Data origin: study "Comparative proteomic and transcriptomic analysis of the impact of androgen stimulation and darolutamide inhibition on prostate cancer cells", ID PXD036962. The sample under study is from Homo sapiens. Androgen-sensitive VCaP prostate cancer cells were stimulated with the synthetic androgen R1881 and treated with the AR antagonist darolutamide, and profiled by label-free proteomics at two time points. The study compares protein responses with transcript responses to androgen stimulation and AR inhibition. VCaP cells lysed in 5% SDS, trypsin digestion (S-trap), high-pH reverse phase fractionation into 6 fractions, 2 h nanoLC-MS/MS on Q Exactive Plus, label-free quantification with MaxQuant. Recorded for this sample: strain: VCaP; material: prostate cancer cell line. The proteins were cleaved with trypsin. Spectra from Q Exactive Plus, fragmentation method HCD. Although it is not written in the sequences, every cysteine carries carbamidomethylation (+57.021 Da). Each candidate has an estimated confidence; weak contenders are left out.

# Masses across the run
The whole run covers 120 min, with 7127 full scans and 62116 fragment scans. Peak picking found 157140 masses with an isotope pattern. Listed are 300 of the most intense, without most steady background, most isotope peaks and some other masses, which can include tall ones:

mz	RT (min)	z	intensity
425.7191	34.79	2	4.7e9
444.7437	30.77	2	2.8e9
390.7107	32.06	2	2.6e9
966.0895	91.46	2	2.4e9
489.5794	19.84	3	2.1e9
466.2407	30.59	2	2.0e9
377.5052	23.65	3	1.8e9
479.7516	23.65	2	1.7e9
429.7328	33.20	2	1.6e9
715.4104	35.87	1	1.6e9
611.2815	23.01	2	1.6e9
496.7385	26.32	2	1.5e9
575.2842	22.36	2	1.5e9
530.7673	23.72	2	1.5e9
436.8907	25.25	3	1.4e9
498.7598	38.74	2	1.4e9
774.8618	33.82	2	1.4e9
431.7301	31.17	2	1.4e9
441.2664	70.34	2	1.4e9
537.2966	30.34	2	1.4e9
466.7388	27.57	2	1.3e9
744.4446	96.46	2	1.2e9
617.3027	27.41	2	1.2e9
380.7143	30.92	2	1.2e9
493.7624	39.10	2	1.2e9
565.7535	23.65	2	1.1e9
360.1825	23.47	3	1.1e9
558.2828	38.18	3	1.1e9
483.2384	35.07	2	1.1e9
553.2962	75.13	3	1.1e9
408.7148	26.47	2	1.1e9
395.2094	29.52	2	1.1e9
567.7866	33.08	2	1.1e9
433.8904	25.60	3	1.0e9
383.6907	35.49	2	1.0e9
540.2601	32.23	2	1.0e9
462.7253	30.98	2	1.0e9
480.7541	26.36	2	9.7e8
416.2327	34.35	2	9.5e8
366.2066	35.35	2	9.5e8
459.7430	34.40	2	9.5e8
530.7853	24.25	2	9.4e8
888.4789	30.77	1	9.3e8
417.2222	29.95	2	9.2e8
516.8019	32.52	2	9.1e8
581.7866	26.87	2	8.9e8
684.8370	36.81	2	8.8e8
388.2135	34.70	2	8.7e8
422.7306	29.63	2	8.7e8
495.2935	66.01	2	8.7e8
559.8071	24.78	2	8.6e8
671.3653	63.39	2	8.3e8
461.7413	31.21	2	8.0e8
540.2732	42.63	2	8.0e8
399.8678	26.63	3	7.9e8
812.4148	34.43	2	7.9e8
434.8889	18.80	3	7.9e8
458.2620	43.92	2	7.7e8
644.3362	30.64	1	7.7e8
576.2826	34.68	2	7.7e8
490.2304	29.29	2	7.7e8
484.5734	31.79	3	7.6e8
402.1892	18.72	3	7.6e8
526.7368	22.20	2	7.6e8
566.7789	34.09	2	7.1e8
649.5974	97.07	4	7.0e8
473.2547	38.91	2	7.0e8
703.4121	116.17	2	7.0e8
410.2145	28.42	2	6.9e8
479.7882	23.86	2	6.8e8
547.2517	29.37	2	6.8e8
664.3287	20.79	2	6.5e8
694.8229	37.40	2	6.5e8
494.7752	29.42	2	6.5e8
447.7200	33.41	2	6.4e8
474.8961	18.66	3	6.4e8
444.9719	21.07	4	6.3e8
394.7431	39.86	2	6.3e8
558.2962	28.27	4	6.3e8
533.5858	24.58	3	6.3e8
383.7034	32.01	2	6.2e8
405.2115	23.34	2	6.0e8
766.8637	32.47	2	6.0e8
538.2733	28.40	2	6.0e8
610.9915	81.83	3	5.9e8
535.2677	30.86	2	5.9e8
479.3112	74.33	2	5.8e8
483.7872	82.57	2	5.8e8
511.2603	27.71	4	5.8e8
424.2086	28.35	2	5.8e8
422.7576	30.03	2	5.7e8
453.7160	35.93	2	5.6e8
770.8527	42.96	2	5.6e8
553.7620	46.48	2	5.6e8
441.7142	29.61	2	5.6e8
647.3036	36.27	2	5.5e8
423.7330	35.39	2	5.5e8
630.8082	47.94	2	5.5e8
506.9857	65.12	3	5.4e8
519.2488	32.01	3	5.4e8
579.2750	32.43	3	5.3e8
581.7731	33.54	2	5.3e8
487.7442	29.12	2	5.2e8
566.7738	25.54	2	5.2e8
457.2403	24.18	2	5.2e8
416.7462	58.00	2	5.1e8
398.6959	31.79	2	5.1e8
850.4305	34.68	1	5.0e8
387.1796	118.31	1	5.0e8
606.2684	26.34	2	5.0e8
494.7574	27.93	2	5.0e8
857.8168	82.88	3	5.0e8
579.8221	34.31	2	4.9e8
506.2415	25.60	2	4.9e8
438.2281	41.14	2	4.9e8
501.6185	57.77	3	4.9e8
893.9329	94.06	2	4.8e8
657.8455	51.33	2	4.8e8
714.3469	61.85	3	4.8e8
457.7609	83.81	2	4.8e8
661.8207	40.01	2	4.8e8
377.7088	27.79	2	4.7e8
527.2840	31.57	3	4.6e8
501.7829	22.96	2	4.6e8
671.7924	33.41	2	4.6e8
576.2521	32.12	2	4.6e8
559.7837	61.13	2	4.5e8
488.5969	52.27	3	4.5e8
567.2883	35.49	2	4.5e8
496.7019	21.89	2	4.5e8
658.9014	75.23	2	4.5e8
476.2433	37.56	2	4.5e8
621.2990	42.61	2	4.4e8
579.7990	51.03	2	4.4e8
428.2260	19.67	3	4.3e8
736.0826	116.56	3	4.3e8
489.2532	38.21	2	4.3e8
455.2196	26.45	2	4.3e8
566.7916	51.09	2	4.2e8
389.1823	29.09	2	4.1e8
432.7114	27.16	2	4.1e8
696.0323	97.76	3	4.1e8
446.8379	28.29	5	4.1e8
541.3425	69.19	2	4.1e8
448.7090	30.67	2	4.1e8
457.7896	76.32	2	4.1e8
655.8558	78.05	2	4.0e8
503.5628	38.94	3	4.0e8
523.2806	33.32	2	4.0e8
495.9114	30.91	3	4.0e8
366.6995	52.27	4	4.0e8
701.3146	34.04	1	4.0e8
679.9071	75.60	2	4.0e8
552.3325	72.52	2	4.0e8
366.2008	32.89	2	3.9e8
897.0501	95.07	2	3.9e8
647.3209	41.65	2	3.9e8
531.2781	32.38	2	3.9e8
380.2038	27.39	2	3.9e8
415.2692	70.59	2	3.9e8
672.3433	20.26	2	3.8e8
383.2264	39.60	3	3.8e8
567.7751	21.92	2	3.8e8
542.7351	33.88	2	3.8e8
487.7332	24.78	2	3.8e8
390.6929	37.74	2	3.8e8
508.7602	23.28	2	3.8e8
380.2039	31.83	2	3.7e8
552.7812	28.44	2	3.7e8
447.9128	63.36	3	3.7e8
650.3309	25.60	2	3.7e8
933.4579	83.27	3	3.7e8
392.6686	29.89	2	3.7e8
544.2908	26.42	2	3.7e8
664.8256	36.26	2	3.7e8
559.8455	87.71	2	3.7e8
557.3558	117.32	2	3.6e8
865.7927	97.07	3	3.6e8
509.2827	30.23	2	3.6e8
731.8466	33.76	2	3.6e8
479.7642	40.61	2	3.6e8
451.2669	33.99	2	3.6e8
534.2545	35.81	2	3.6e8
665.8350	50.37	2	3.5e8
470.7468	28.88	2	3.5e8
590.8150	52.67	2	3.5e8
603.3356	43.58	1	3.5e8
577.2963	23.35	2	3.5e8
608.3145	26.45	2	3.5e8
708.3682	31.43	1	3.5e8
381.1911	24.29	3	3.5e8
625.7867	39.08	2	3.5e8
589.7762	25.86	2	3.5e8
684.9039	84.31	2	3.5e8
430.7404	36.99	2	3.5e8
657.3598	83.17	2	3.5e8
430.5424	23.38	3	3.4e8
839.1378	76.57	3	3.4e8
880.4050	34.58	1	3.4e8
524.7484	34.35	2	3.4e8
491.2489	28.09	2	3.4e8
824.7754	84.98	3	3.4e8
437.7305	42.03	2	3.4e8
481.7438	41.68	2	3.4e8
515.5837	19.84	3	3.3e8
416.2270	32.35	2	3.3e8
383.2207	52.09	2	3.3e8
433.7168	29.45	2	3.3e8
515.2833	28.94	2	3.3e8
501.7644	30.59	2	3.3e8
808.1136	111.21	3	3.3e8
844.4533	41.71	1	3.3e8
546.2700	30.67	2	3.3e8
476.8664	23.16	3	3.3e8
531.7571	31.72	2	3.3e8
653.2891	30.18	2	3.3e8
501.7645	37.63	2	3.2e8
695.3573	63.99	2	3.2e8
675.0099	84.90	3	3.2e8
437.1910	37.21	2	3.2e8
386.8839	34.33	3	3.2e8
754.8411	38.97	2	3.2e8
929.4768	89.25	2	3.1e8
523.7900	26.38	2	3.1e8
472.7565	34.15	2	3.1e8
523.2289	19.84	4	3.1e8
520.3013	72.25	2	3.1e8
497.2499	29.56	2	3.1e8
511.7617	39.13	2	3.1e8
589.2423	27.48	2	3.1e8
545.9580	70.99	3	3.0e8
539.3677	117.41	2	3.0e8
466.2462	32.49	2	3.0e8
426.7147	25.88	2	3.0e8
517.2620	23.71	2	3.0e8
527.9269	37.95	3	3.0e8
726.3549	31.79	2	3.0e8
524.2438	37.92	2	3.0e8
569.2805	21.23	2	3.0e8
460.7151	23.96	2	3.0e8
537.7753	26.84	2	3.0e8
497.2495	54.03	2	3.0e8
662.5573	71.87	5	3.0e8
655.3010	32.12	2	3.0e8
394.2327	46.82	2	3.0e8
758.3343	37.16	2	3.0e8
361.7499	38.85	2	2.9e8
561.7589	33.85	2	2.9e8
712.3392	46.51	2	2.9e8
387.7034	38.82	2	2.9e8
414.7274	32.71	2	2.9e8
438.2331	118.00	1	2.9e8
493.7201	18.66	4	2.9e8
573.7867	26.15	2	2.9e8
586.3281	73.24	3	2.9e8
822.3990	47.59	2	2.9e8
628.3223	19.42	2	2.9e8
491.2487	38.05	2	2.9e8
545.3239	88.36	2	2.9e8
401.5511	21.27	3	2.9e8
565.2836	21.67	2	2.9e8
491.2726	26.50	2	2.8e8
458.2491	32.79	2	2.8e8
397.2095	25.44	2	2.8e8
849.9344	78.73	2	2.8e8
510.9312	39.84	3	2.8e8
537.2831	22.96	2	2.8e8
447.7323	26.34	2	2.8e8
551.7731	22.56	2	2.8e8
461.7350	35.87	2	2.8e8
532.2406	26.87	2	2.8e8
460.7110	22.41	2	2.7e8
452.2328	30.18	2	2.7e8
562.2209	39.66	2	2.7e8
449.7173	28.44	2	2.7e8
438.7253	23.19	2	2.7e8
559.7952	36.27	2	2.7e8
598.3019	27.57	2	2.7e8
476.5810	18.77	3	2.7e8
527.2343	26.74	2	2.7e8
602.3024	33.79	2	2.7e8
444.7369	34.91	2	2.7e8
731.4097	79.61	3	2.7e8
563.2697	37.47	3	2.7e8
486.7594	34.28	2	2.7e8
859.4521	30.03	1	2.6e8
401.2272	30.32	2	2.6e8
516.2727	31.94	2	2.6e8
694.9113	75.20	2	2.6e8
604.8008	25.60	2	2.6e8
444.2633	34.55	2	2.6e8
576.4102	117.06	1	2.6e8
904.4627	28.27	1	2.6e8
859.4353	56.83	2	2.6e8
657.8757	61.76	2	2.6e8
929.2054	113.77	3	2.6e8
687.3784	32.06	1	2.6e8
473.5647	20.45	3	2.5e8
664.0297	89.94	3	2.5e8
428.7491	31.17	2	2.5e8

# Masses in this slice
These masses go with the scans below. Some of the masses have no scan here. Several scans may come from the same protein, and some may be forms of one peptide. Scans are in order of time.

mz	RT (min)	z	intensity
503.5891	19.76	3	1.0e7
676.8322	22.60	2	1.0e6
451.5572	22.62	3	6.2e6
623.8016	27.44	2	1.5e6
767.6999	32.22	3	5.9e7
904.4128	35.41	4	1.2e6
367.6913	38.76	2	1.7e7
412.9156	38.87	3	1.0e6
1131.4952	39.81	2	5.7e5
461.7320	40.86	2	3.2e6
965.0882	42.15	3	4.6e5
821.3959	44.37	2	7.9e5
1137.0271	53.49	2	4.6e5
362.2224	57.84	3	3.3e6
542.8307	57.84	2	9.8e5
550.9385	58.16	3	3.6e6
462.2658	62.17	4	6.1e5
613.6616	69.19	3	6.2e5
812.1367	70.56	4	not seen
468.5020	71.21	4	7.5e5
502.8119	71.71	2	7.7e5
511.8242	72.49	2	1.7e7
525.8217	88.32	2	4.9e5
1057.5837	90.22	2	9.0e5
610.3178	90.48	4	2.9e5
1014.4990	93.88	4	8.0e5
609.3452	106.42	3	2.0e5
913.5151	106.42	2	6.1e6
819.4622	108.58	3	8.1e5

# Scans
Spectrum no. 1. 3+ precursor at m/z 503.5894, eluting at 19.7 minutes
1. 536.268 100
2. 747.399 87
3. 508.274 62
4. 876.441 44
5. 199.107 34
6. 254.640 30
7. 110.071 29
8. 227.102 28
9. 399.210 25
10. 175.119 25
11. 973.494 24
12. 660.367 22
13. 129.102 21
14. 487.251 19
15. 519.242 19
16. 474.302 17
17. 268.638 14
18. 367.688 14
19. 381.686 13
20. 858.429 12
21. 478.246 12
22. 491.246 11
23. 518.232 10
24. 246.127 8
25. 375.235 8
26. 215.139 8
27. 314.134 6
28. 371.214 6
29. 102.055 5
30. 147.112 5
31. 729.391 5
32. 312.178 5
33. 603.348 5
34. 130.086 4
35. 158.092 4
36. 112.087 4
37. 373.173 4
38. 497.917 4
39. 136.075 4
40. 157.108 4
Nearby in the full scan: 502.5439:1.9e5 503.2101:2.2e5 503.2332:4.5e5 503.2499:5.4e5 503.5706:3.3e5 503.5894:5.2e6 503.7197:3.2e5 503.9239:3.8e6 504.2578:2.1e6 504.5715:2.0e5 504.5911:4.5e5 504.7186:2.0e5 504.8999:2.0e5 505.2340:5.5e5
Possible sequences:
  RQNHPESGEVTVR | 0.99
Protein: Histone acetyltransferase p300 (EP300, Q09472)
Peak identities: 102.055 (imm. E); 110.071 (imm. H); 112.087 (imm. R-NH3); 157.108 (y1-H2O); 158.092 (y1-NH3); 175.119 (y1); 199.107 (internal-PE-CO); 227.102 (internal-PE); 268.638 (b4 2+); 314.134 (internal-PES); 371.214 (a3); 373.173 (b6-NH3 2+); 375.235 (y3); 381.686 (b6 2+); 399.210 (b3); 474.302 (y4); 478.246 (y9-H2O 2+); 487.251 (y9 2+); 497.917 (precursor-NH3 3+); 508.274 (a4); 518.232 (b9 2+); 519.242 (b4-NH3); 536.268 (b4); 603.348 (y5); 660.367 (y6); 729.391 (y7-H2O); 747.399 (y7); 858.429 (y8-H2O); 876.441 (y8); 973.494 (y9)

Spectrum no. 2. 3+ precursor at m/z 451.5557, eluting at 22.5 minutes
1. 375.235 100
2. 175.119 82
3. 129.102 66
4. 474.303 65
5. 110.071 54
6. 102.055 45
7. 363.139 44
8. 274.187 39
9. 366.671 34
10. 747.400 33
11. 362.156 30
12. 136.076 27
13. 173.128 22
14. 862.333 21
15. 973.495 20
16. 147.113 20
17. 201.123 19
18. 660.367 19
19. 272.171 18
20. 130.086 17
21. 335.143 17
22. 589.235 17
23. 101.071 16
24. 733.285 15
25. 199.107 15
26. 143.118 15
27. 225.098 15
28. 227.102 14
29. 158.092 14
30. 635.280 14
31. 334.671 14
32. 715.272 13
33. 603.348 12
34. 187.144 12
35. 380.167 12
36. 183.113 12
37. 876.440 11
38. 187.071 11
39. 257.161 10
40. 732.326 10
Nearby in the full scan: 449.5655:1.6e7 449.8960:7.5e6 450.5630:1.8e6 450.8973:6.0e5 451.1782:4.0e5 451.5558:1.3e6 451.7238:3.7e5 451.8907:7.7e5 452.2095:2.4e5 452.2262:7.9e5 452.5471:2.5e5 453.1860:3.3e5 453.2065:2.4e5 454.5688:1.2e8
Relative to scan 1, the neutral mass is about 156.10 Da lighter. Recurring here: that scan's y1, y3, y4, y5, y6, y7, y8 and y9. Shifted by that mass: that scan's b4 to 380.167 (b3 here).
Possible sequences:
  QNHPESGEVTVR | 0.99
Protein: Histone acetyltransferase p300 (EP300, Q09472)
Peak identities: 101.071 (a1); 102.055 (imm. E); 110.071 (imm. H); 158.092 (y1-NH3); 173.128 (internal-VT-CO); 175.119 (y1); 183.113 (internal-VT-H2O); 187.071 (internal-GE); 199.107 (internal-PE-CO); 201.123 (internal-VT); 225.098 (b2-H2O); 227.102 (internal-PE); 257.161 (y2-NH3); 274.187 (y2); 362.156 (b3-H2O); 363.139 (b3-NH3); 375.235 (y3); 380.167 (b3); 474.303 (y4); 589.235 (b5-NH3); 603.348 (y5); 660.367 (y6); 733.285 (b7-NH3); 747.400 (y7); 862.333 (b8-NH3); 876.440 (y8); 973.495 (y9)

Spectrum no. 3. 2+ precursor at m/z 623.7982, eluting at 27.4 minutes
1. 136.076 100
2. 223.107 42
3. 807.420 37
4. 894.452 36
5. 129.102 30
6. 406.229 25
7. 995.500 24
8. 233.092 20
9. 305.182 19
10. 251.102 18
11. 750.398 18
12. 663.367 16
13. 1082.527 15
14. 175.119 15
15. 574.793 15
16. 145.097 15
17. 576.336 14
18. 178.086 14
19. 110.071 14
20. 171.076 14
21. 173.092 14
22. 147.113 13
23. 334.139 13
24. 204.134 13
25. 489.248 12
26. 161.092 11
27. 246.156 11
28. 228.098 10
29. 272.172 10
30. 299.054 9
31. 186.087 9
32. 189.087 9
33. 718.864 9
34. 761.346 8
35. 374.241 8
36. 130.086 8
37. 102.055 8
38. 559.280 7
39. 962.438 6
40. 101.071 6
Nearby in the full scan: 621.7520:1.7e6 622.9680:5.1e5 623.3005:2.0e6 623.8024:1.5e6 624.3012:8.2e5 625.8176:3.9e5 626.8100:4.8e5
Possible sequences:
  YSTSGSSGLTTGK picked at isotope +1 | 0.90
Protein: MICOS complex subunit MIC60 (IMMT, Q16891)
Peak identities: 129.102 (y1-H2O); 130.086 (y1-NH3); 136.076 (imm. Y); 147.113 (y1); 161.092 (internal-ST-CO); 171.076 (internal-ST-H2O); 189.087 (internal-ST); 204.134 (y2); 223.107 (a2); 233.092 (b2-H2O); 251.102 (b2); 305.182 (y3); 334.139 (b3-H2O); 406.229 (y4); 489.248 (y11-H2O 2+); 576.336 (y6); 663.367 (y7); 750.398 (y8); 807.420 (y9); 894.452 (y10); 995.500 (y11); 1082.527 (y12)

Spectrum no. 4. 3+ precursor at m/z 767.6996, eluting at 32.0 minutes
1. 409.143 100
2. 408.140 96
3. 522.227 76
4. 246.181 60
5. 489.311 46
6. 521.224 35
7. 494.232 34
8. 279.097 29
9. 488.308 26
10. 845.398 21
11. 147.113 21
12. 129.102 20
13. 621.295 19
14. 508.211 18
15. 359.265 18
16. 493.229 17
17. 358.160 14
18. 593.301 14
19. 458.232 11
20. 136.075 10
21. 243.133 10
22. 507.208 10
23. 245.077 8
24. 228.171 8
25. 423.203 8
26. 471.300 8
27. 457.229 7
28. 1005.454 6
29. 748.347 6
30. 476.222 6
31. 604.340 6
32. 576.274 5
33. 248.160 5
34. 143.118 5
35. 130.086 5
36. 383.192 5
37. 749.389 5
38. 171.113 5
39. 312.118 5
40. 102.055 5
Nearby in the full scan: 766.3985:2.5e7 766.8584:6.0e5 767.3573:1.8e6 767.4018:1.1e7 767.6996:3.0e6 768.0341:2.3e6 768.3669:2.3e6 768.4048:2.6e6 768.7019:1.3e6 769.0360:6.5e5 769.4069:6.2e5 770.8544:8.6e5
Possible sequences:
  QAEVANQETKEDLPAENGETK | 0.60
Protein: Non-histone chromosomal protein HMG-14 (HMGN1, P05114), if the peptide is right
Peak identities: 102.055 (imm. E); 129.102 (y1-H2O); 130.086 (y1-NH3); 147.113 (y1); 248.160 (y2); 312.118 (b3-NH3); 423.203 (y8 2+); 748.347 (y7); 845.398 (y8)

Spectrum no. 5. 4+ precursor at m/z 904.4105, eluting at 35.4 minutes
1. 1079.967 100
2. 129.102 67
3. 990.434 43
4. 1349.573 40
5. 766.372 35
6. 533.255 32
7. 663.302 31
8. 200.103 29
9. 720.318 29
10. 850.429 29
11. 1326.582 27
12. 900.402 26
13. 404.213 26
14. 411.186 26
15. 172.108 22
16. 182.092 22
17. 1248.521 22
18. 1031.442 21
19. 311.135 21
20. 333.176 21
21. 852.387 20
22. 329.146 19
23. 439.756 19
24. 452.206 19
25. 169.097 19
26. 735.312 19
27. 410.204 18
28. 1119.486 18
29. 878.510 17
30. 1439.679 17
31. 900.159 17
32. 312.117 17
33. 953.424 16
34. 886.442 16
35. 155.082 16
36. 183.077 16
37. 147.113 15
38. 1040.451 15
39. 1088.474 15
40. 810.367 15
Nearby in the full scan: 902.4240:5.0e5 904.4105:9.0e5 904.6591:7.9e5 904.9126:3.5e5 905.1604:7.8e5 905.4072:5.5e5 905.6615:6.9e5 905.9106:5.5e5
Possible sequences:
  [Gln->pyro-Glu]-QAEVANQETKEDLPAENGETKTEESPASDEAGEK | 0.90
Protein: Non-histone chromosomal protein HMG-14 (HMGN1, P05114)
Peak identities: 129.102 (y1-H2O); 147.113 (y1); 155.082 (a2); 169.097 (internal-PA); 183.077 (b2); 312.117 (b3); 333.176 (y3); 404.213 (y4); 411.186 (b4); 452.206 (y9 2+); 533.255 (y5); 735.312 (y7); 900.159 (precursor-NH3 4+); 900.402 (precursor-NH3 4+ iso1); 990.434 (y10); 1031.442 (y20-NH3 2+); 1079.967 (y21-NH3 2+); 1088.474 (y21 2+); 1119.486 (y11); 1248.521 (y12); 1326.582 (b12); 1349.573 (y13); 1439.679 (b13)

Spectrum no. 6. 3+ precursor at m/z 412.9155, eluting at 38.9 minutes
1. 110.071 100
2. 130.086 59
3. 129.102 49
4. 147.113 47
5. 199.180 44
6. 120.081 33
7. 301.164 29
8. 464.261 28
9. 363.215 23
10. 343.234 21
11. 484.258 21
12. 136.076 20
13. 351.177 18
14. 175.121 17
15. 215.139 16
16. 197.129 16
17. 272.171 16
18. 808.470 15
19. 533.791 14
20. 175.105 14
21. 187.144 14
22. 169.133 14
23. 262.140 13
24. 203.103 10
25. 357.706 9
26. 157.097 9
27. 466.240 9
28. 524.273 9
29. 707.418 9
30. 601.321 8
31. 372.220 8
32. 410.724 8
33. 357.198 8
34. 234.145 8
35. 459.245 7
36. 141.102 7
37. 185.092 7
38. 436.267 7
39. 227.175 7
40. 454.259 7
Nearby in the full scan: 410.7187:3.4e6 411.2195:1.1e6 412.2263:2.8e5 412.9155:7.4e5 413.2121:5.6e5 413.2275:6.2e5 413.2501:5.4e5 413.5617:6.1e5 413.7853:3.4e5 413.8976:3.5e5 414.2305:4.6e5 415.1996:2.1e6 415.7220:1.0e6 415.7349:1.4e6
Possible sequences:
  IITTTNLHPVK | 0.99
Protein: Ankyrin repeat and MYND domain-containing protein 2 (ANKMY2, Q8IV38)
Peak identities: 110.071 (imm. H); 129.102 (y1-H2O); 130.086 (y1-NH3); 147.113 (y1); 199.180 (a2); 227.175 (b2); 343.234 (y3); 466.240 (internal-TNLH); 707.418 (y6); 808.470 (y7)

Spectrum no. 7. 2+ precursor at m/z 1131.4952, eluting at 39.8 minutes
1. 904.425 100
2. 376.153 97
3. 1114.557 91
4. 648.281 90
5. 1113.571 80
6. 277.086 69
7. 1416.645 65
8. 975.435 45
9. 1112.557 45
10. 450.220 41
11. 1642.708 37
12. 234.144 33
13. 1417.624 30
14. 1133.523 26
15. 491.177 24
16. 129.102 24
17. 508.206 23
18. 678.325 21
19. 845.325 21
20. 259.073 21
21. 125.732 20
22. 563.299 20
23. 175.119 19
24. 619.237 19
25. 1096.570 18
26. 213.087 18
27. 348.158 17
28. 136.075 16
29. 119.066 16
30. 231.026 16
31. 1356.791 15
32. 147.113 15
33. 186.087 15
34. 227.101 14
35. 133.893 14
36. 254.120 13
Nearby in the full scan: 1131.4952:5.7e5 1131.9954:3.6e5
Possible sequences:
  M[Oxidation]EVDQPEPADTQPEDISESK picked at isotope +1 | 0.99
Protein: Histone acetyltransferase p300 (EP300, Q09472)
Peak identities: 129.102 (y1-H2O); 147.113 (y1); 213.087 (b2-CH4SO); 227.101 (internal-PE); 234.144 (y2); 259.073 (b2-H2O); 277.086 (b2); 348.158 (a3); 376.153 (b3); 450.220 (y4); 491.177 (b4); 563.299 (y5); 619.237 (b5); 678.325 (y6); 845.325 (b7); 904.425 (y8); 1133.523 (y10); 1416.645 (y13)

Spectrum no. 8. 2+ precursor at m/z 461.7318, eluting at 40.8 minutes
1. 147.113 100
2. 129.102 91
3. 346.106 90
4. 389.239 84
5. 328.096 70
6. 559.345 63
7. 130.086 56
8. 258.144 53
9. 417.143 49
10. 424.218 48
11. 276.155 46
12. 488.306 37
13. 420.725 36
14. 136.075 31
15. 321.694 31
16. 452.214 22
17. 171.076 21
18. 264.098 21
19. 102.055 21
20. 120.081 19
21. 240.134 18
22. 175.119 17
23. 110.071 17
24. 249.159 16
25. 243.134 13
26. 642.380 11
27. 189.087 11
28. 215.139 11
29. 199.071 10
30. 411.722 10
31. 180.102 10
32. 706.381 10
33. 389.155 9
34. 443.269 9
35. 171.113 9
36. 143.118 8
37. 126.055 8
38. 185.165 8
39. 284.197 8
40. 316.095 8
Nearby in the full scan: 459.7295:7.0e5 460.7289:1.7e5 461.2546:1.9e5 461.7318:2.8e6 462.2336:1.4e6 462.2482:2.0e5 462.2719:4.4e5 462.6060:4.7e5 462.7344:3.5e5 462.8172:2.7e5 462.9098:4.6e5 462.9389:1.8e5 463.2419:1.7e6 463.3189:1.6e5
Possible sequences:
  ESM[Oxidation]AVLEK | 0.99
Protein: Calcium-binding protein 39 (CAB39, Q9Y376)
Peak identities: 102.055 (a1); 129.102 (y1-H2O); 130.086 (y1-NH3); 143.118 (internal-AV-CO); 147.113 (y1); 171.113 (internal-AV); 189.087 (a2); 199.071 (b2-H2O); 215.139 (internal-LE-CO); 243.134 (internal-LE); 258.144 (y2-H2O); 276.155 (y2); 284.197 (internal-AVL); 346.106 (b3-H2O); 389.239 (y3); 417.143 (b4-H2O); 488.306 (y4); 559.345 (y5); 642.380 (y6-CH4SO); 706.381 (y6)

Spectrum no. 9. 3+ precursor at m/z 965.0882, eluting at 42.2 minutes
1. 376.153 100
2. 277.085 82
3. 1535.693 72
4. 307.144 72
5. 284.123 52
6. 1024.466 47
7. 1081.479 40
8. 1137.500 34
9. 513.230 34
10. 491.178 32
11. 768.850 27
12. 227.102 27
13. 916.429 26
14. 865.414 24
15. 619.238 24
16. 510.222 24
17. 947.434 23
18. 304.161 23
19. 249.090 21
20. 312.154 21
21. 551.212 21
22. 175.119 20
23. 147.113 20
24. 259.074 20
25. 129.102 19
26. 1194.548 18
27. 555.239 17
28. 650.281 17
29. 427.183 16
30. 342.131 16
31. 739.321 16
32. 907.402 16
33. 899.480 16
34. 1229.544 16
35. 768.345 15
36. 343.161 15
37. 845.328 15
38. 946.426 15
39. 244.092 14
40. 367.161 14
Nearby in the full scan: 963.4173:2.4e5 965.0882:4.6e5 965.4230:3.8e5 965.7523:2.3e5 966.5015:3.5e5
Possible sequences:
  M[Oxidation]EVDQPEPADTQPEDISESKVEDCK picked at isotope +1 | 0.99
Protein: Histone acetyltransferase p300 (EP300, Q09472)
Peak identities: 129.102 (y1-H2O); 147.113 (y1); 227.102 (internal-PE); 244.092 (internal-DQ); 249.090 (a2); 259.074 (b2-H2O); 277.085 (b2); 284.123 (internal-PAD); 307.144 (y2); 312.154 (b3-CH4SO); 342.131 (internal-PED); 343.161 (internal-VDQ); 376.153 (b3); 427.183 (b4-CH4SO); 491.178 (b4); 510.222 (internal-PEPAD); 513.230 (internal-PADTQ); 551.212 (y4); 555.239 (b5-CH4SO); 619.238 (b5); 650.281 (y5); 768.345 (y13 2+); 768.850 (y13 2+ iso1); 845.328 (b7); 865.414 (y7); 1024.466 (y18 2+); 1081.479 (y9); 1137.500 (y20 2+); 1194.548 (y10); 1535.693 (y13)

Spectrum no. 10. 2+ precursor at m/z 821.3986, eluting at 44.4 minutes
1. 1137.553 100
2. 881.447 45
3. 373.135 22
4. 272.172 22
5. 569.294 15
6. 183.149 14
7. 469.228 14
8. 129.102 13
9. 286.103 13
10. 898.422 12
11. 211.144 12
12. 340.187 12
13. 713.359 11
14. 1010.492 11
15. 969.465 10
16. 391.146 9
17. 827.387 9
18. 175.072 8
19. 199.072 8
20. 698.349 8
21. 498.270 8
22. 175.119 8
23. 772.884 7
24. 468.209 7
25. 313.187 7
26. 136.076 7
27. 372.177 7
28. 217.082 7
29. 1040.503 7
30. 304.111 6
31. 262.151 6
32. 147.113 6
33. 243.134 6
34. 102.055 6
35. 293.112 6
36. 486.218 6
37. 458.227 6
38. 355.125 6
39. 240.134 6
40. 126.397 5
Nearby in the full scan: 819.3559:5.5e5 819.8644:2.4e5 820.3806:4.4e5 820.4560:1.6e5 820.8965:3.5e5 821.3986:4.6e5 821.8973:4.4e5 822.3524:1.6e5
Possible sequences:
  YEPLEEPAPSEQPR | 0.90
Protein: Required for drug-induced death protein 1 (C1orf115, Q9H7X2)
Peak identities: 102.055 (imm. E); 136.076 (imm. Y); 175.119 (y1); 272.172 (y2); 293.112 (b2); 340.187 (internal-EPL); 372.177 (internal-LEE); 469.228 (internal-EPLE); 713.359 (y6); 881.447 (y8); 1010.492 (y9)
Probably co-isolated: SSESLPAAAEEAPEPR/2 at m/z 820.89, with 175.072 (b2); 304.111 (b3); 391.146 (b4); 498.270 (y4); 698.349 (y6); 827.387 (y7); 898.422 (y8); 969.465 (y9); 1040.503 (y10); 1137.553 (y11)

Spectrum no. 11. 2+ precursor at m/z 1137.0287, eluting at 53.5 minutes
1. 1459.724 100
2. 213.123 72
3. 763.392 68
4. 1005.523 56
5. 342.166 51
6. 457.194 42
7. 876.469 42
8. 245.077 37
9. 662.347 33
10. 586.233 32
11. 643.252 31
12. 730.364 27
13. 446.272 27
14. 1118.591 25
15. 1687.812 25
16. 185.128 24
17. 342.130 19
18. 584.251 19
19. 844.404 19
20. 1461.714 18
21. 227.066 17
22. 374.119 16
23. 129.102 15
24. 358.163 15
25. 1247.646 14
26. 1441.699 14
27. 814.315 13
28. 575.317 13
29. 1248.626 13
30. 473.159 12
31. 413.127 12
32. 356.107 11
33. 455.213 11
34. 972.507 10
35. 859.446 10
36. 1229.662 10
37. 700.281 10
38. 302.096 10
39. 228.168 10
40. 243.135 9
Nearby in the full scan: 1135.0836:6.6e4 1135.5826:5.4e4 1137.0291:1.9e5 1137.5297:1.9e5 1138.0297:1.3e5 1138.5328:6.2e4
Possible sequences:
  [Formyl]-AIEDEGGNPDEIEITSEGNKK | 0.90
Protein: Scaffold attachment factor B1 (SAFB, Q15424)
Peak identities: 129.102 (y1-H2O); 185.128 (a2); 213.123 (b2); 227.066 (internal-ED-H2O); 243.135 (internal-IE); 245.077 (internal-ED); 302.096 (internal-DEG); 342.130 (internal-PDE); 342.166 (b3); 356.107 (internal-EDE-H2O); 358.163 (internal-IED); 374.119 (internal-EDE); 446.272 (y4); 455.213 (internal-PDEI); 457.194 (b4); 575.317 (y5); 586.233 (b5); 643.252 (b6); 662.347 (y6); 700.281 (b7); 730.364 (y13 2+); 763.392 (y7); 814.315 (b8); 844.404 (y16 2+); 859.446 (y8-NH3); 876.469 (y8); 1005.523 (y9); 1118.591 (y10); 1247.646 (y11); 1441.699 (y13-H2O); 1459.724 (y13); 1687.812 (y16)

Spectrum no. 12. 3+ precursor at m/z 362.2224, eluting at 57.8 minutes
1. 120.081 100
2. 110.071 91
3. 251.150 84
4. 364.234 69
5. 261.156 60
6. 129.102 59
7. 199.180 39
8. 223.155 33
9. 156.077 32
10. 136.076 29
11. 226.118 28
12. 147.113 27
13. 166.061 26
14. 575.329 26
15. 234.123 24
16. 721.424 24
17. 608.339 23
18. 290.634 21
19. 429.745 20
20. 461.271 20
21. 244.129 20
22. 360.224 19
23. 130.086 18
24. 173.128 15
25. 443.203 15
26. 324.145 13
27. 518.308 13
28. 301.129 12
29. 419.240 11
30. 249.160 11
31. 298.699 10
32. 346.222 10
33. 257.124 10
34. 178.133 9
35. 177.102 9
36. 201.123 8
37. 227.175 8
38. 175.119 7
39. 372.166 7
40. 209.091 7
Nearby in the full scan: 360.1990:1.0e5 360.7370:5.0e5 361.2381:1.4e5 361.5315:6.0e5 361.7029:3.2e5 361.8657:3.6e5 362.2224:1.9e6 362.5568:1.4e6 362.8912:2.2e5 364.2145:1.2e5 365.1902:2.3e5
Possible sequences:
  LLHIFTVNK | 0.99
Protein: Transient receptor potential cation channel subfamily M member 4 (TRPM4, Q8TD43)
Peak identities: 110.071 (imm. H); 120.081 (imm. F); 129.102 (y1-H2O); 130.086 (y1-NH3); 147.113 (y1); 173.128 (internal-TV-CO); 199.180 (a2); 201.123 (internal-TV); 223.155 (internal-LH-CO); 227.175 (b2); 244.129 (y2-NH3); 251.150 (internal-LH); 261.156 (y2); 346.222 (b3-H2O); 360.224 (y3); 364.234 (b3); 429.745 (y7 2+); 461.271 (y4); 608.339 (y5); 721.424 (y6)

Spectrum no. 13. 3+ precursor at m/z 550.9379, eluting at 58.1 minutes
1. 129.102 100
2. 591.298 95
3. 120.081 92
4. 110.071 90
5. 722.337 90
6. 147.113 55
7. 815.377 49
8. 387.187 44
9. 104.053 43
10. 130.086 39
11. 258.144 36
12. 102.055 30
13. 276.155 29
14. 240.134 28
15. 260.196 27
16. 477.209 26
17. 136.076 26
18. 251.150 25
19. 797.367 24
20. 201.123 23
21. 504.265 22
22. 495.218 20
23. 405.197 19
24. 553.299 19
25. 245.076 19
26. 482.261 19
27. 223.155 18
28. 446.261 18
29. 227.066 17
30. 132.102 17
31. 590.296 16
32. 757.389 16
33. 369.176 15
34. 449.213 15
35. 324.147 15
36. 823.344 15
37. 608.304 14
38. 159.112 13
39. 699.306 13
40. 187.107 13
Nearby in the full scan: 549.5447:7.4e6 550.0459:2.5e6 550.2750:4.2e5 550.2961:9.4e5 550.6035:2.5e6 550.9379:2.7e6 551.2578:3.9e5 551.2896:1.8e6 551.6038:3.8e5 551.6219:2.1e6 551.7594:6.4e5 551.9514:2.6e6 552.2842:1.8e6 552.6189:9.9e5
Possible sequences:
  EKELAEDIMSVEEK picked at isotope +1 | 0.99
Protein: Tetratricopeptide repeat protein 19, mitochondrial (TTC19, Q6DKK2)
Peak identities: 102.055 (a1); 104.053 (imm. M); 129.102 (y1-H2O); 130.086 (y1-NH3); 147.113 (y1); 159.112 (internal-SV-CO); 187.107 (internal-SV); 227.066 (internal-ED-H2O); 240.134 (b2-H2O); 245.076 (internal-ED); 258.144 (b2); 276.155 (y2); 369.176 (b3-H2O); 387.187 (b3); 405.197 (y3); 482.261 (b4-H2O); 504.265 (y4); 553.299 (b5-H2O); 591.298 (y5); 722.337 (y6); 797.367 (b7-H2O); 815.377 (b7)

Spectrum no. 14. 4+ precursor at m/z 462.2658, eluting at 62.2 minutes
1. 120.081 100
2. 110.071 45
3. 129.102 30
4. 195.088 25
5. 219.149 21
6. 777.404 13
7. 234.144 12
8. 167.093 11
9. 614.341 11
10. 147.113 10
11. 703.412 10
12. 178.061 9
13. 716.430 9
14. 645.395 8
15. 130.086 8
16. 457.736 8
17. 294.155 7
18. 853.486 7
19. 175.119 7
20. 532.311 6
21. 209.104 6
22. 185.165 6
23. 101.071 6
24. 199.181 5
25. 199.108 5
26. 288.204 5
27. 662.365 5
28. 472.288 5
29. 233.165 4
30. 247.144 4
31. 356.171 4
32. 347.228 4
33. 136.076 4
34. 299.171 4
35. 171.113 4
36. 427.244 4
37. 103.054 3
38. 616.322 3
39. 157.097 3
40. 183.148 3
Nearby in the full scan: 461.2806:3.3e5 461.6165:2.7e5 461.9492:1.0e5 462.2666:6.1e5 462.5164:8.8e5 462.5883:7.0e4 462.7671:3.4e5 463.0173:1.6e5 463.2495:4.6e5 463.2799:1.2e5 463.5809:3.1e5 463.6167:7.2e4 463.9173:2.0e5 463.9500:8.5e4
Possible sequences:
  FVGHPTLLQHALGQISK | 0.99
Protein: GATOR1 complex protein NPRL3 (NPRL3, Q12980)
Peak identities: 101.071 (imm. Q); 110.071 (imm. H); 120.081 (imm. F); 129.102 (y1-H2O); 130.086 (y1-NH3); 147.113 (y1); 157.097 (internal-VG); 167.093 (internal-GH-CO); 171.113 (internal-LG); 195.088 (internal-GH); 199.108 (internal-PT); 209.104 (internal-HA); 219.149 (a2); 234.144 (y2); 247.144 (b2); 294.155 (internal-VGH); 299.171 (internal-LGQ); 347.228 (y3); 427.244 (y8 2+); 532.311 (y5); 645.395 (y6); 703.412 (y13 2+); 716.430 (y7); 853.486 (y8)

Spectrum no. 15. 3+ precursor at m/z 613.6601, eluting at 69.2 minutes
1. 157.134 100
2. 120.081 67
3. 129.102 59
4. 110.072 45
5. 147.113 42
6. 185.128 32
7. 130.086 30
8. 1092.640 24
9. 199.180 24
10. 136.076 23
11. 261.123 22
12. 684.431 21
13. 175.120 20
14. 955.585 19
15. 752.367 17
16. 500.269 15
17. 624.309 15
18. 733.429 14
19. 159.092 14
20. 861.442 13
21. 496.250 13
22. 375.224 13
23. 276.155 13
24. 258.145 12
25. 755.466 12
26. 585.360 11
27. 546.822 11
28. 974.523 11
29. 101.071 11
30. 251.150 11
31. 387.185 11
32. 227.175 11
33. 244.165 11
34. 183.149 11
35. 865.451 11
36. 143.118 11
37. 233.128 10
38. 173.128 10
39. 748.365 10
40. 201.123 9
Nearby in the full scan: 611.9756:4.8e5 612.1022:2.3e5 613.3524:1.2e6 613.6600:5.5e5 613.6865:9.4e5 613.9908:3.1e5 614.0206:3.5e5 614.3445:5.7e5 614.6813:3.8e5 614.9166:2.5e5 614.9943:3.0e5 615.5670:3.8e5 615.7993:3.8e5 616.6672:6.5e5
Possible sequences:
  KLEM[Oxidation]TELLLQQFSSR | 0.99
Protein: Golgin subfamily A member 2 (GOLGA2, Q08379)
Peak identities: 101.071 (imm. Q); 120.081 (imm. F); 175.120 (y1); 496.250 (y4); 624.309 (y5); 752.367 (y6); 861.442 (b7); 865.451 (y7); 974.523 (b8)
Probably co-isolated: ALSTPYIHSLAPIVVEK/3 at m/z 613.35, with 147.113 (y1); 185.128 (b2); 276.155 (y2); 375.224 (y3); 684.431 (y6); 755.466 (y7); 955.585 (y9); 1092.640 (y10)

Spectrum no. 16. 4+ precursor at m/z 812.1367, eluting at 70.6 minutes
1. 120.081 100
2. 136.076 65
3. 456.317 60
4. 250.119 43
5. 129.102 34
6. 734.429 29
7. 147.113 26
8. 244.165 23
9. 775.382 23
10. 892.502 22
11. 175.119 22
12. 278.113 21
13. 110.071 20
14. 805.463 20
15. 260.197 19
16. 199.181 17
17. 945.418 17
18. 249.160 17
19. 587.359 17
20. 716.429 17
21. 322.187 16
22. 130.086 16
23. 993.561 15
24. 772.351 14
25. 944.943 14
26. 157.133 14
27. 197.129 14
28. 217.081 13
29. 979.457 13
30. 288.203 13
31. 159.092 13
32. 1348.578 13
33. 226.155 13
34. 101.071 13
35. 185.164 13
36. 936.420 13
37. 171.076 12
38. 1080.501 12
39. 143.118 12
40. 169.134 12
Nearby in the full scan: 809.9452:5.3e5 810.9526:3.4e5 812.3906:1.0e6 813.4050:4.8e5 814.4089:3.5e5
Possible sequences:
  NYSEGLTM[Oxidation]HTHIVSTSN[Deamidated]FSETSAFMPVLK | 0.55
  NYSEGLTM[Oxidation]HTHIVSTSNFSETSAFMPVLK picked at isotope +1 | 0.30
Protein: Protein transport protein Sec31A (SEC31A, O94979)
Peak identities (best match): 110.071 (imm. H); 120.081 (imm. F); 129.102 (y1-H2O); 130.086 (y1-NH3); 136.076 (imm. Y); 147.113 (y1); 169.134 (internal-PV-CO); 197.129 (internal-PV); 217.081 (internal-SE); 250.119 (a2); 260.197 (y2); 278.113 (b2); 456.317 (y4); 587.359 (y5); 734.429 (y6); 805.463 (y7); 892.502 (y8); 936.420 (b17-H2O 2+); 945.418 (b17 2+)

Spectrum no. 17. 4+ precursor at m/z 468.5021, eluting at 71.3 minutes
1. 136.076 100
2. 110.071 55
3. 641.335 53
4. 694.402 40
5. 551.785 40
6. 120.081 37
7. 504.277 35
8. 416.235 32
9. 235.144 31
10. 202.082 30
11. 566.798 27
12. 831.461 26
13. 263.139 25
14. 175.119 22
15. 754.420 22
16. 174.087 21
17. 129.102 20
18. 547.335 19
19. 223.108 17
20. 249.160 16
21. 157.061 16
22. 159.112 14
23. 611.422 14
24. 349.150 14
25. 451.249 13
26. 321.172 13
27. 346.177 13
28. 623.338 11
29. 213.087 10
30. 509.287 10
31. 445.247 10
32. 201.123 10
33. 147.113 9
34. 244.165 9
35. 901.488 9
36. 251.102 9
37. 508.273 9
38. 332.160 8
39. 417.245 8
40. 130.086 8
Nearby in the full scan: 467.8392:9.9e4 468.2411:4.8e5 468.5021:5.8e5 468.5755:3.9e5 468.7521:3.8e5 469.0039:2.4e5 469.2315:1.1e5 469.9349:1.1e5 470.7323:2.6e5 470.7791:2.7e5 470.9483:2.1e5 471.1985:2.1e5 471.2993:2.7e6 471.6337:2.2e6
Possible sequences:
  VYISYLDSVHFFRPK | 0.99
Protein: Histone acetyltransferase p300 (EP300, Q09472)
Peak identities: 110.071 (imm. H); 120.081 (imm. F); 129.102 (y1-H2O); 130.086 (y1-NH3); 136.076 (imm. Y); 147.113 (y1); 201.123 (internal-IS); 223.108 (internal-SY-CO); 235.144 (a2); 244.165 (y2); 251.102 (internal-SY); 263.139 (b2); 416.235 (y6 2+); 445.247 (b4-H2O); 509.287 (y8 2+); 547.335 (y4); 566.798 (y9 2+); 623.338 (y10 2+); 694.402 (y5); 831.461 (y6)
Probably co-isolated: NSVSNFLHSLER/3 at m/z 468.24, with 175.119 (y1); 202.082 (b2); 417.245 (y3); 504.277 (y4); 641.335 (y5); 754.420 (y6); 901.488 (y7)

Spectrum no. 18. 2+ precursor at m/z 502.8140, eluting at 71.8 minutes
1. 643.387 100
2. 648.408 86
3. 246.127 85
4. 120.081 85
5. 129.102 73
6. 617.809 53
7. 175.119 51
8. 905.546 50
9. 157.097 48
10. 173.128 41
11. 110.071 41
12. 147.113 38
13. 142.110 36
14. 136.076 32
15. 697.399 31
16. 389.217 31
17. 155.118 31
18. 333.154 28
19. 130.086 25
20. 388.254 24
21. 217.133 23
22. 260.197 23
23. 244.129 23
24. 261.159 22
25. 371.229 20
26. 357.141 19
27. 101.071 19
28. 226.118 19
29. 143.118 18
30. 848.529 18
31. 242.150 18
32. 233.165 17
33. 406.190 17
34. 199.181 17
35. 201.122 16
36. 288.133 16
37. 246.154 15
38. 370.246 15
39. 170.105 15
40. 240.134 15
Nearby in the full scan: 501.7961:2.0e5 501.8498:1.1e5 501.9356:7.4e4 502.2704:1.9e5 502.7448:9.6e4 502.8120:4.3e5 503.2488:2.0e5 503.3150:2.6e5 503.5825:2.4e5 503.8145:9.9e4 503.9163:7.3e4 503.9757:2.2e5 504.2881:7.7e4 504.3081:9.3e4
Possible sequences:
  VGSIFLQLK | 0.99
Protein: COMM domain-containing protein 7 (COMMD7, Q86VX2)
Peak identities: 101.071 (imm. Q); 120.081 (imm. F); 129.102 (a2); 130.086 (y1-NH3); 147.113 (y1); 157.097 (b2); 226.118 (b3-H2O); 244.129 (b3); 260.197 (y2); 370.246 (y3-H2O); 371.229 (y3-NH3); 388.254 (y3); 389.217 (internal-FLQ); 648.408 (y5); 848.529 (y7); 905.546 (y8)

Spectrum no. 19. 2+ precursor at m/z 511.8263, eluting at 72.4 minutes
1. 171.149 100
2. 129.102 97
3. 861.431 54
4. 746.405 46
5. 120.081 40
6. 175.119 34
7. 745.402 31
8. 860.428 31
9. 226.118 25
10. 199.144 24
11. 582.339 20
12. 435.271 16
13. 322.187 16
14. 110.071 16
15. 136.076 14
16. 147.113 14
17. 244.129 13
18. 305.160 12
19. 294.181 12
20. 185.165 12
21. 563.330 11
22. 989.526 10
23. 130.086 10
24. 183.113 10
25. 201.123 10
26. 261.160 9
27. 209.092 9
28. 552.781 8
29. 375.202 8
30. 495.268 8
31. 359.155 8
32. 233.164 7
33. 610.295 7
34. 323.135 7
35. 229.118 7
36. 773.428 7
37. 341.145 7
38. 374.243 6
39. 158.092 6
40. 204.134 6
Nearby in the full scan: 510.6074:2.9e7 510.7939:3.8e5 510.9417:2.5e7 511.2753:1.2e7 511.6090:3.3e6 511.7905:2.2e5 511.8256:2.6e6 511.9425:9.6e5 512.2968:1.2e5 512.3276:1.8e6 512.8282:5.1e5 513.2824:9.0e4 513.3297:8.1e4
Possible sequences:
  KNIFLLFK | 0.90
Protein: Double-stranded RNA-specific adenosine deaminase (ADAR, P55265)
Peak identities: 120.081 (imm. F); 129.102 (y1-H2O); 130.086 (y1-NH3); 147.113 (y1); 226.118 (b2-NH3); 294.181 (y2)
Probably co-isolated: VVLDDKDYFLFR/3 at m/z 510.61, with 175.119 (y1); 199.144 (b2); 322.187 (y2); 435.271 (y3); 582.339 (y4); 745.402 (y5); 860.428 (y6)

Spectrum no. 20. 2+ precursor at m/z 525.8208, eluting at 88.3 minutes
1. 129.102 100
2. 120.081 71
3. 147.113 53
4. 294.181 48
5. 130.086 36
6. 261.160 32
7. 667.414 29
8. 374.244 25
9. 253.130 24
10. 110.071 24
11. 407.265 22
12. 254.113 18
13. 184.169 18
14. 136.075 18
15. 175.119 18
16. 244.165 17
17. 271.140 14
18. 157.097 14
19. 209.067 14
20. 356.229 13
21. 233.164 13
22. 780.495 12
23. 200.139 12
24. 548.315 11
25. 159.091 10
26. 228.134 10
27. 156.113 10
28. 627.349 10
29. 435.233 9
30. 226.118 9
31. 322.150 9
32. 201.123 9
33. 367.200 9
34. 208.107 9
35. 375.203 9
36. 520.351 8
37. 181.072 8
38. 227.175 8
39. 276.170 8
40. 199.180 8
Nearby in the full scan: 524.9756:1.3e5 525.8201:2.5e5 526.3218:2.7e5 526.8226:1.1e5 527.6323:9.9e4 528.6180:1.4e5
Possible sequences:
  [Formyl]-KNIFLLFK | 0.90
Protein: Double-stranded RNA-specific adenosine deaminase (ADAR, P55265)
Peak identities: 120.081 (imm. F); 129.102 (a1); 130.086 (y1-NH3); 147.113 (y1); 157.097 (b1); 199.180 (internal-LL-CO); 200.139 (internal-NI-CO); 227.175 (internal-LL); 228.134 (internal-NI); 233.164 (internal-IF-CO); 253.130 (b2-H2O); 254.113 (b2-NH3); 261.160 (internal-IF); 271.140 (b2); 276.170 (y2-H2O); 294.181 (y2); 356.229 (a3); 367.200 (b3-NH3); 374.244 (internal-IFL); 375.203 (internal-NIF); 407.265 (y3); 520.351 (y4); 627.349 (b5-NH3); 667.414 (y5); 780.495 (y6)

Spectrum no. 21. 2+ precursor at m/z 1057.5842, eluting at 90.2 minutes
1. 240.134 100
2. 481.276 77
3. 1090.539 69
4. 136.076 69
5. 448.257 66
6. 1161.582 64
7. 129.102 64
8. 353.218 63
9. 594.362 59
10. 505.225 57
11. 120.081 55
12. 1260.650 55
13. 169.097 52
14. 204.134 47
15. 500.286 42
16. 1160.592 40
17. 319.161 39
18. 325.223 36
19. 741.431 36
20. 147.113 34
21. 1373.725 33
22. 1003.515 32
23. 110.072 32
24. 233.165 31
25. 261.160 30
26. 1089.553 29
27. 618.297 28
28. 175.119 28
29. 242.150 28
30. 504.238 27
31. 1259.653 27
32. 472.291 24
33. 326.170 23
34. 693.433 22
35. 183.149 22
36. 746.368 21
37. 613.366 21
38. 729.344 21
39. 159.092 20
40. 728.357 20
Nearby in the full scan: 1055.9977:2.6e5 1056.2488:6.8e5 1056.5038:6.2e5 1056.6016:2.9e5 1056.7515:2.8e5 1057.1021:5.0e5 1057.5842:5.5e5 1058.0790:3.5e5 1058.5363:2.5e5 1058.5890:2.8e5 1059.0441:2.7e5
Possible sequences:
  IFPAALQLVASGTVQLGEN[Deamidated]GK | 0.99
Protein: Trifunctional purine biosynthetic protein adenosine-3 (GART, P22102)
Peak identities: 120.081 (imm. F); 129.102 (y1-H2O); 147.113 (y1); 169.097 (internal-PA); 204.134 (y2); 233.165 (a2); 240.134 (internal-PAA); 242.150 (internal-LQ); 261.160 (b2); 319.161 (y3); 353.218 (internal-PAAL); 472.291 (a5); 481.276 (internal-PAALQ); 500.286 (b5); 505.225 (y5); 594.362 (internal-PAALQL); 613.366 (b6); 728.357 (y7-H2O); 729.344 (y7-NH3); 741.431 (b7); 746.368 (y7); 1003.515 (y10); 1090.539 (y11); 1161.582 (y12); 1260.650 (y13); 1373.725 (y14)

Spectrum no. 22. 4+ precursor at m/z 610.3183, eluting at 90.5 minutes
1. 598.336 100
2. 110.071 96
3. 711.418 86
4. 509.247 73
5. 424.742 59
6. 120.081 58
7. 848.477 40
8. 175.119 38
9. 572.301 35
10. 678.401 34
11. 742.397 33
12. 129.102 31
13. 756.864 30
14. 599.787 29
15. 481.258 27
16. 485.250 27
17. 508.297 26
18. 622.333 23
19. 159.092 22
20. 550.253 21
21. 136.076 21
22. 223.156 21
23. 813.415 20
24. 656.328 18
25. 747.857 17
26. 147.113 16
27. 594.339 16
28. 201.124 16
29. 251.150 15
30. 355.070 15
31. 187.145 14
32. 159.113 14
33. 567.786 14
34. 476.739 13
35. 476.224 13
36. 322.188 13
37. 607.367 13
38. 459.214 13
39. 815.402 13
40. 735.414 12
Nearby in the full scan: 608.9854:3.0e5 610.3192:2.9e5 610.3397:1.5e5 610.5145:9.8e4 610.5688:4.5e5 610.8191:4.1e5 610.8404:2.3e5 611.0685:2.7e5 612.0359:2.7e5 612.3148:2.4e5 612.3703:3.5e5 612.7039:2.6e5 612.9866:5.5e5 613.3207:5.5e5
Possible sequences:
  [Gln->pyro-Glu]-QINHPELHM[Oxidation]VLSNLAAVLM[Oxidation]HR | 0.99
Protein: Tetratricopeptide repeat protein 19, mitochondrial (TTC19, Q6DKK2)
Peak identities: 110.071 (imm. H); 175.119 (y1); 459.214 (y3); 476.224 (b4); 476.739 (b8 2+); 508.297 (y4-CH4SO); 550.253 (b9 2+); 572.301 (y4); 599.787 (b10 2+); 607.367 (y5-CH4SO); 656.328 (b11 2+); 678.401 (y6-CH4SO); 742.397 (y6); 747.857 (b13-H2O 2+); 756.864 (b13 2+); 813.415 (b14 2+); 815.402 (b7)

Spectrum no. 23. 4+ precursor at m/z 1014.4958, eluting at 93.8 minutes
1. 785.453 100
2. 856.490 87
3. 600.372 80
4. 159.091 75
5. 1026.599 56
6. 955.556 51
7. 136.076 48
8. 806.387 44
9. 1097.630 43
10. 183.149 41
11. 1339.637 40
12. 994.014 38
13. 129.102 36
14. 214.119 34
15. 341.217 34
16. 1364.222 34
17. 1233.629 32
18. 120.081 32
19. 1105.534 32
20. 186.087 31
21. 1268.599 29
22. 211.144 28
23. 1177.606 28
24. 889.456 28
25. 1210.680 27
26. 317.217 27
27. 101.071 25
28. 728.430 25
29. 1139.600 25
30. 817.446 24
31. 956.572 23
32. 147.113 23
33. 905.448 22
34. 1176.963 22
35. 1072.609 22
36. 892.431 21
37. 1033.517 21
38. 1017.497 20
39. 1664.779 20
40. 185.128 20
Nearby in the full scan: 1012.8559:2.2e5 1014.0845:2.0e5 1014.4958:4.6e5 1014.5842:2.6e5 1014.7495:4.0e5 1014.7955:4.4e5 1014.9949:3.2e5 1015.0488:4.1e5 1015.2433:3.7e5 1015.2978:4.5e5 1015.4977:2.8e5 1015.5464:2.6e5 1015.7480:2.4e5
Possible sequences:
  VNPSQTHNNLYAWGQETGAPILTDDVSLQVFM[Oxidation]DHLK | 0.90
Protein: Protein transport protein Sec23B (SEC23B, Q15437)
Peak identities: 101.071 (imm. Q); 120.081 (imm. F); 129.102 (y1-H2O); 136.076 (imm. Y); 147.113 (y1); 159.091 (imm. W); 214.119 (b2); 341.217 (internal-LQV); 806.387 (y6); 905.448 (y7); 994.014 (y17 2+); 1033.517 (y8); 1105.534 (b10); 1233.629 (y10); 1268.599 (b11); 1339.637 (b12)

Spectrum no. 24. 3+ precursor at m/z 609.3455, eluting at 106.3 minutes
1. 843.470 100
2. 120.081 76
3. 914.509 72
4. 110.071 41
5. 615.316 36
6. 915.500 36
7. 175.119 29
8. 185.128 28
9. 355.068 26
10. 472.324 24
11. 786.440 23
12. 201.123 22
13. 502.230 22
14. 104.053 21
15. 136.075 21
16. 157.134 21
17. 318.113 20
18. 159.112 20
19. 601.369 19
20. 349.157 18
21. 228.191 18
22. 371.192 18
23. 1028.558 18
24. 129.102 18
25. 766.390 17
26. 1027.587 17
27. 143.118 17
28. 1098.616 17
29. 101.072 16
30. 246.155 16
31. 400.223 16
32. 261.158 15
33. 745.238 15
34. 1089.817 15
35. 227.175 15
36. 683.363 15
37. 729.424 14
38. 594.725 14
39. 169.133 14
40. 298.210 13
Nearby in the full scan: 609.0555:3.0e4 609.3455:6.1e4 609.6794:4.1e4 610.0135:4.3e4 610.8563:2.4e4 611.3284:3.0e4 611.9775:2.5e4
Possible sequences:
  MADAIILAIAGGQELLAR | 0.99
Protein: Protein transport protein Sec31A (SEC31A, O94979)
Peak identities: 101.072 (imm. Q); 104.053 (imm. M); 157.134 (internal-AI-CO); 175.119 (y1); 185.128 (internal-AI); 227.175 (internal-II); 246.155 (y2); 298.210 (internal-AII); 318.113 (b3); 371.192 (internal-QEL); 472.324 (y4); 502.230 (b5); 601.369 (y5); 615.316 (b6); 729.424 (y6); 786.440 (y7); 843.470 (y8); 914.509 (y9); 1027.587 (y10); 1098.616 (y11)

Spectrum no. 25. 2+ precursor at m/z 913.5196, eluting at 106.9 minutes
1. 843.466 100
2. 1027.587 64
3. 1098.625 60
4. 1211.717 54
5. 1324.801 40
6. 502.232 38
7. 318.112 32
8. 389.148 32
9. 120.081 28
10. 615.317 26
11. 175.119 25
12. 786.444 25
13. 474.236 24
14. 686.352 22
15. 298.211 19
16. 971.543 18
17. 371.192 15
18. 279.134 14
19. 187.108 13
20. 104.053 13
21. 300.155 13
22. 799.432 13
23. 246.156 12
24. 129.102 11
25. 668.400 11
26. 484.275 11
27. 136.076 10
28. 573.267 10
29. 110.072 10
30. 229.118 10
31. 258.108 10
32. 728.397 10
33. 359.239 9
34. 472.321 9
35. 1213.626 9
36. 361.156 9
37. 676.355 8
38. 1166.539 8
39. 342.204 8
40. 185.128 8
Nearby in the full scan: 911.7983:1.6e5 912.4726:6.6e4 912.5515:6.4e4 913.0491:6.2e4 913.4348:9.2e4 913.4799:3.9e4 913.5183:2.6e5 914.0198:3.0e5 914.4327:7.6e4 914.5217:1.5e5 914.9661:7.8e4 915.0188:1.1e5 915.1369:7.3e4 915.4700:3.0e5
Same neutral mass as scan 24, at another charge. Recurring here: that scan's b6, y1, y2, y4, y7, y8, y10 and y11.
Possible sequences:
  MADAIILAIAGGQELLAR | 0.99
Protein: Protein transport protein Sec31A (SEC31A, O94979)
Peak identities: 104.053 (imm. M); 175.119 (y1); 185.128 (internal-AI); 246.156 (y2); 258.108 (internal-QE); 298.211 (internal-AII); 300.155 (internal-DAI); 318.112 (b3); 359.239 (y3); 361.156 (a4); 371.192 (internal-QEL); 389.148 (b4); 472.321 (y4); 474.236 (a5); 484.275 (internal-QELL); 502.232 (b5); 615.317 (b6); 728.397 (b7); 786.444 (y7); 799.432 (b8); 843.466 (y8); 1027.587 (y10); 1098.625 (y11); 1211.717 (y12); 1324.801 (y13)

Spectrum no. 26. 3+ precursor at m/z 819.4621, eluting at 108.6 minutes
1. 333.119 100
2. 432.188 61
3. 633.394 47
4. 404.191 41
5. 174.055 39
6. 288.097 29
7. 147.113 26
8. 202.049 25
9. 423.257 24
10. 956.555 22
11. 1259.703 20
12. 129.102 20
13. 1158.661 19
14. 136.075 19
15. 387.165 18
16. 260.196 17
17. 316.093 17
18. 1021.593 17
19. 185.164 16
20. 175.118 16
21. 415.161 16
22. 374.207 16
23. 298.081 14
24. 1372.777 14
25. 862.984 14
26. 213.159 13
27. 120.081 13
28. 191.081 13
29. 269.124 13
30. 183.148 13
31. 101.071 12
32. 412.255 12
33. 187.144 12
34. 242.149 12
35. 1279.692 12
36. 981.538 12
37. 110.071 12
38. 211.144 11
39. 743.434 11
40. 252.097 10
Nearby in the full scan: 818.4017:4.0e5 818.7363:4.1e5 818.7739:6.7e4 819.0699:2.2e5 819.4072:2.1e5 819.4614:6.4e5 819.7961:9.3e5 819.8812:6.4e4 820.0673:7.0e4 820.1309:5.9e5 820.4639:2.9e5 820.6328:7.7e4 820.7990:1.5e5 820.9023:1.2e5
Possible sequences:
  W[Dioxidation]NVLGLQGALLTHFLQPIYLK | 0.90
Protein: Double-stranded RNA-specific adenosine deaminase (ADAR, P55265)
Peak identities: 101.071 (imm. Q); 110.071 (imm. H); 120.081 (imm. F); 129.102 (y1-H2O); 136.075 (imm. Y); 147.113 (y1); 183.148 (internal-PI-CO); 185.164 (internal-VL-CO); 191.081 (a1); 211.144 (internal-PI); 213.159 (internal-VL); 242.149 (internal-LQ); 260.196 (y2); 316.093 (b2-NH3); 333.119 (b2); 374.207 (internal-PIY); 404.191 (a3); 412.255 (internal-LGLQ); 415.161 (b3-NH3); 423.257 (y3); 432.188 (b3); 633.394 (y5); 743.434 (y12 2+); 862.984 (y15-NH3 2+); 956.555 (y17 2+); 1021.593 (y8); 1158.661 (y9); 1259.703 (y10); 1372.777 (y11)

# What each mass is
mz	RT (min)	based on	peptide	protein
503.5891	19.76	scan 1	RQNHPESGEVTVR	EP300
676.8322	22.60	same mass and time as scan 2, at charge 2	QNHPESGEVTVR	EP300
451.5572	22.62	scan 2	QNHPESGEVTVR	EP300
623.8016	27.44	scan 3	YSTSGSSGLTTGK picked at isotope +1	IMMT
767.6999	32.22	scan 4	QAEVANQETKEDLPAENGETK (uncertain)	HMGN1, if the peptide is right
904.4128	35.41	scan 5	[Gln->pyro-Glu]-QAEVANQETKEDLPAENGETKTEESPASDEAGEK	HMGN1
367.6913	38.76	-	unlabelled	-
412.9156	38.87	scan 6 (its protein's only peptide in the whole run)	IITTTNLHPVK	ANKMY2 (rests on one peptide)
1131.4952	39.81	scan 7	M[Oxidation]EVDQPEPADTQPEDISESK picked at isotope +1	EP300
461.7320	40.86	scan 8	ESM[Oxidation]AVLEK	CAB39
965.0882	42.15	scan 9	M[Oxidation]EVDQPEPADTQPEDISESKVEDCK picked at isotope +1	EP300
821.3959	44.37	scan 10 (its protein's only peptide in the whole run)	YEPLEEPAPSEQPR	C1orf115 (rests on one peptide)
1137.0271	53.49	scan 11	[Formyl]-AIEDEGGNPDEIEITSEGNKK	SAFB
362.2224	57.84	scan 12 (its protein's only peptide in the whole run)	LLHIFTVNK	TRPM4 (rests on one peptide)
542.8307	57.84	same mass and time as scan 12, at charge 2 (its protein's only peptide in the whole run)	LLHIFTVNK	TRPM4 (rests on one peptide)
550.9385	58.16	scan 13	EKELAEDIMSVEEK picked at isotope +1	TTC19
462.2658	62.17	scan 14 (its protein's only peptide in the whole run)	FVGHPTLLQHALGQISK	NPRL3 (rests on one peptide)
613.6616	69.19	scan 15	KLEM[Oxidation]TELLLQQFSSR	GOLGA2
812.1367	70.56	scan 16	NYSEGLTM[Oxidation]HTHIVSTSN[Deamidated]FSETSAFMPVLK (uncertain)	SEC31A
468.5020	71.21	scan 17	VYISYLDSVHFFRPK	EP300
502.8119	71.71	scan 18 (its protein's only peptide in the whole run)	VGSIFLQLK	COMMD7 (rests on one peptide)
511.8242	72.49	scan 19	KNIFLLFK	ADAR
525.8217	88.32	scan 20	[Formyl]-KNIFLLFK	ADAR
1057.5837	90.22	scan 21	IFPAALQLVASGTVQLGEN[Deamidated]GK	GART
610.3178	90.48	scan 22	[Gln->pyro-Glu]-QINHPELHM[Oxidation]VLSNLAAVLM[Oxidation]HR	TTC19
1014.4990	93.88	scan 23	VNPSQTHNNLYAWGQETGAPILTDDVSLQVFM[Oxidation]DHLK	SEC23B
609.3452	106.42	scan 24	MADAIILAIAGGQELLAR	SEC31A
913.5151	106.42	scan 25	MADAIILAIAGGQELLAR	SEC31A
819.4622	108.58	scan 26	W[Dioxidation]NVLGLQGALLTHFLQPIYLK	ADAR

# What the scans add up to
- Scans 1, 2, 7, 9 and 17: 5 peptides of Histone acetyltransferase p300 (EP300, Q09472). These scans cover residues 982-1006, 1312-1324 and 1393-1407 of its 2414 residues.
- Scans 13 and 22: 2 peptides of Tetratricopeptide repeat protein 19, mitochondrial (TTC19, Q6DKK2). These scans cover residues 216-229 and 311-331 of its 380 residues.
- Scans 16, 24 and 25: 2 peptides of Protein transport protein Sec31A (SEC31A, O94979). These scans cover residues 595-612 and 1181-1209 of its 1220 residues.
- Scans 19, 20 and 26: 2 peptides of Double-stranded RNA-specific adenosine deaminase (ADAR, P55265). These scans cover residues 1043-1063 and 1159-1166 of its 1226 residues.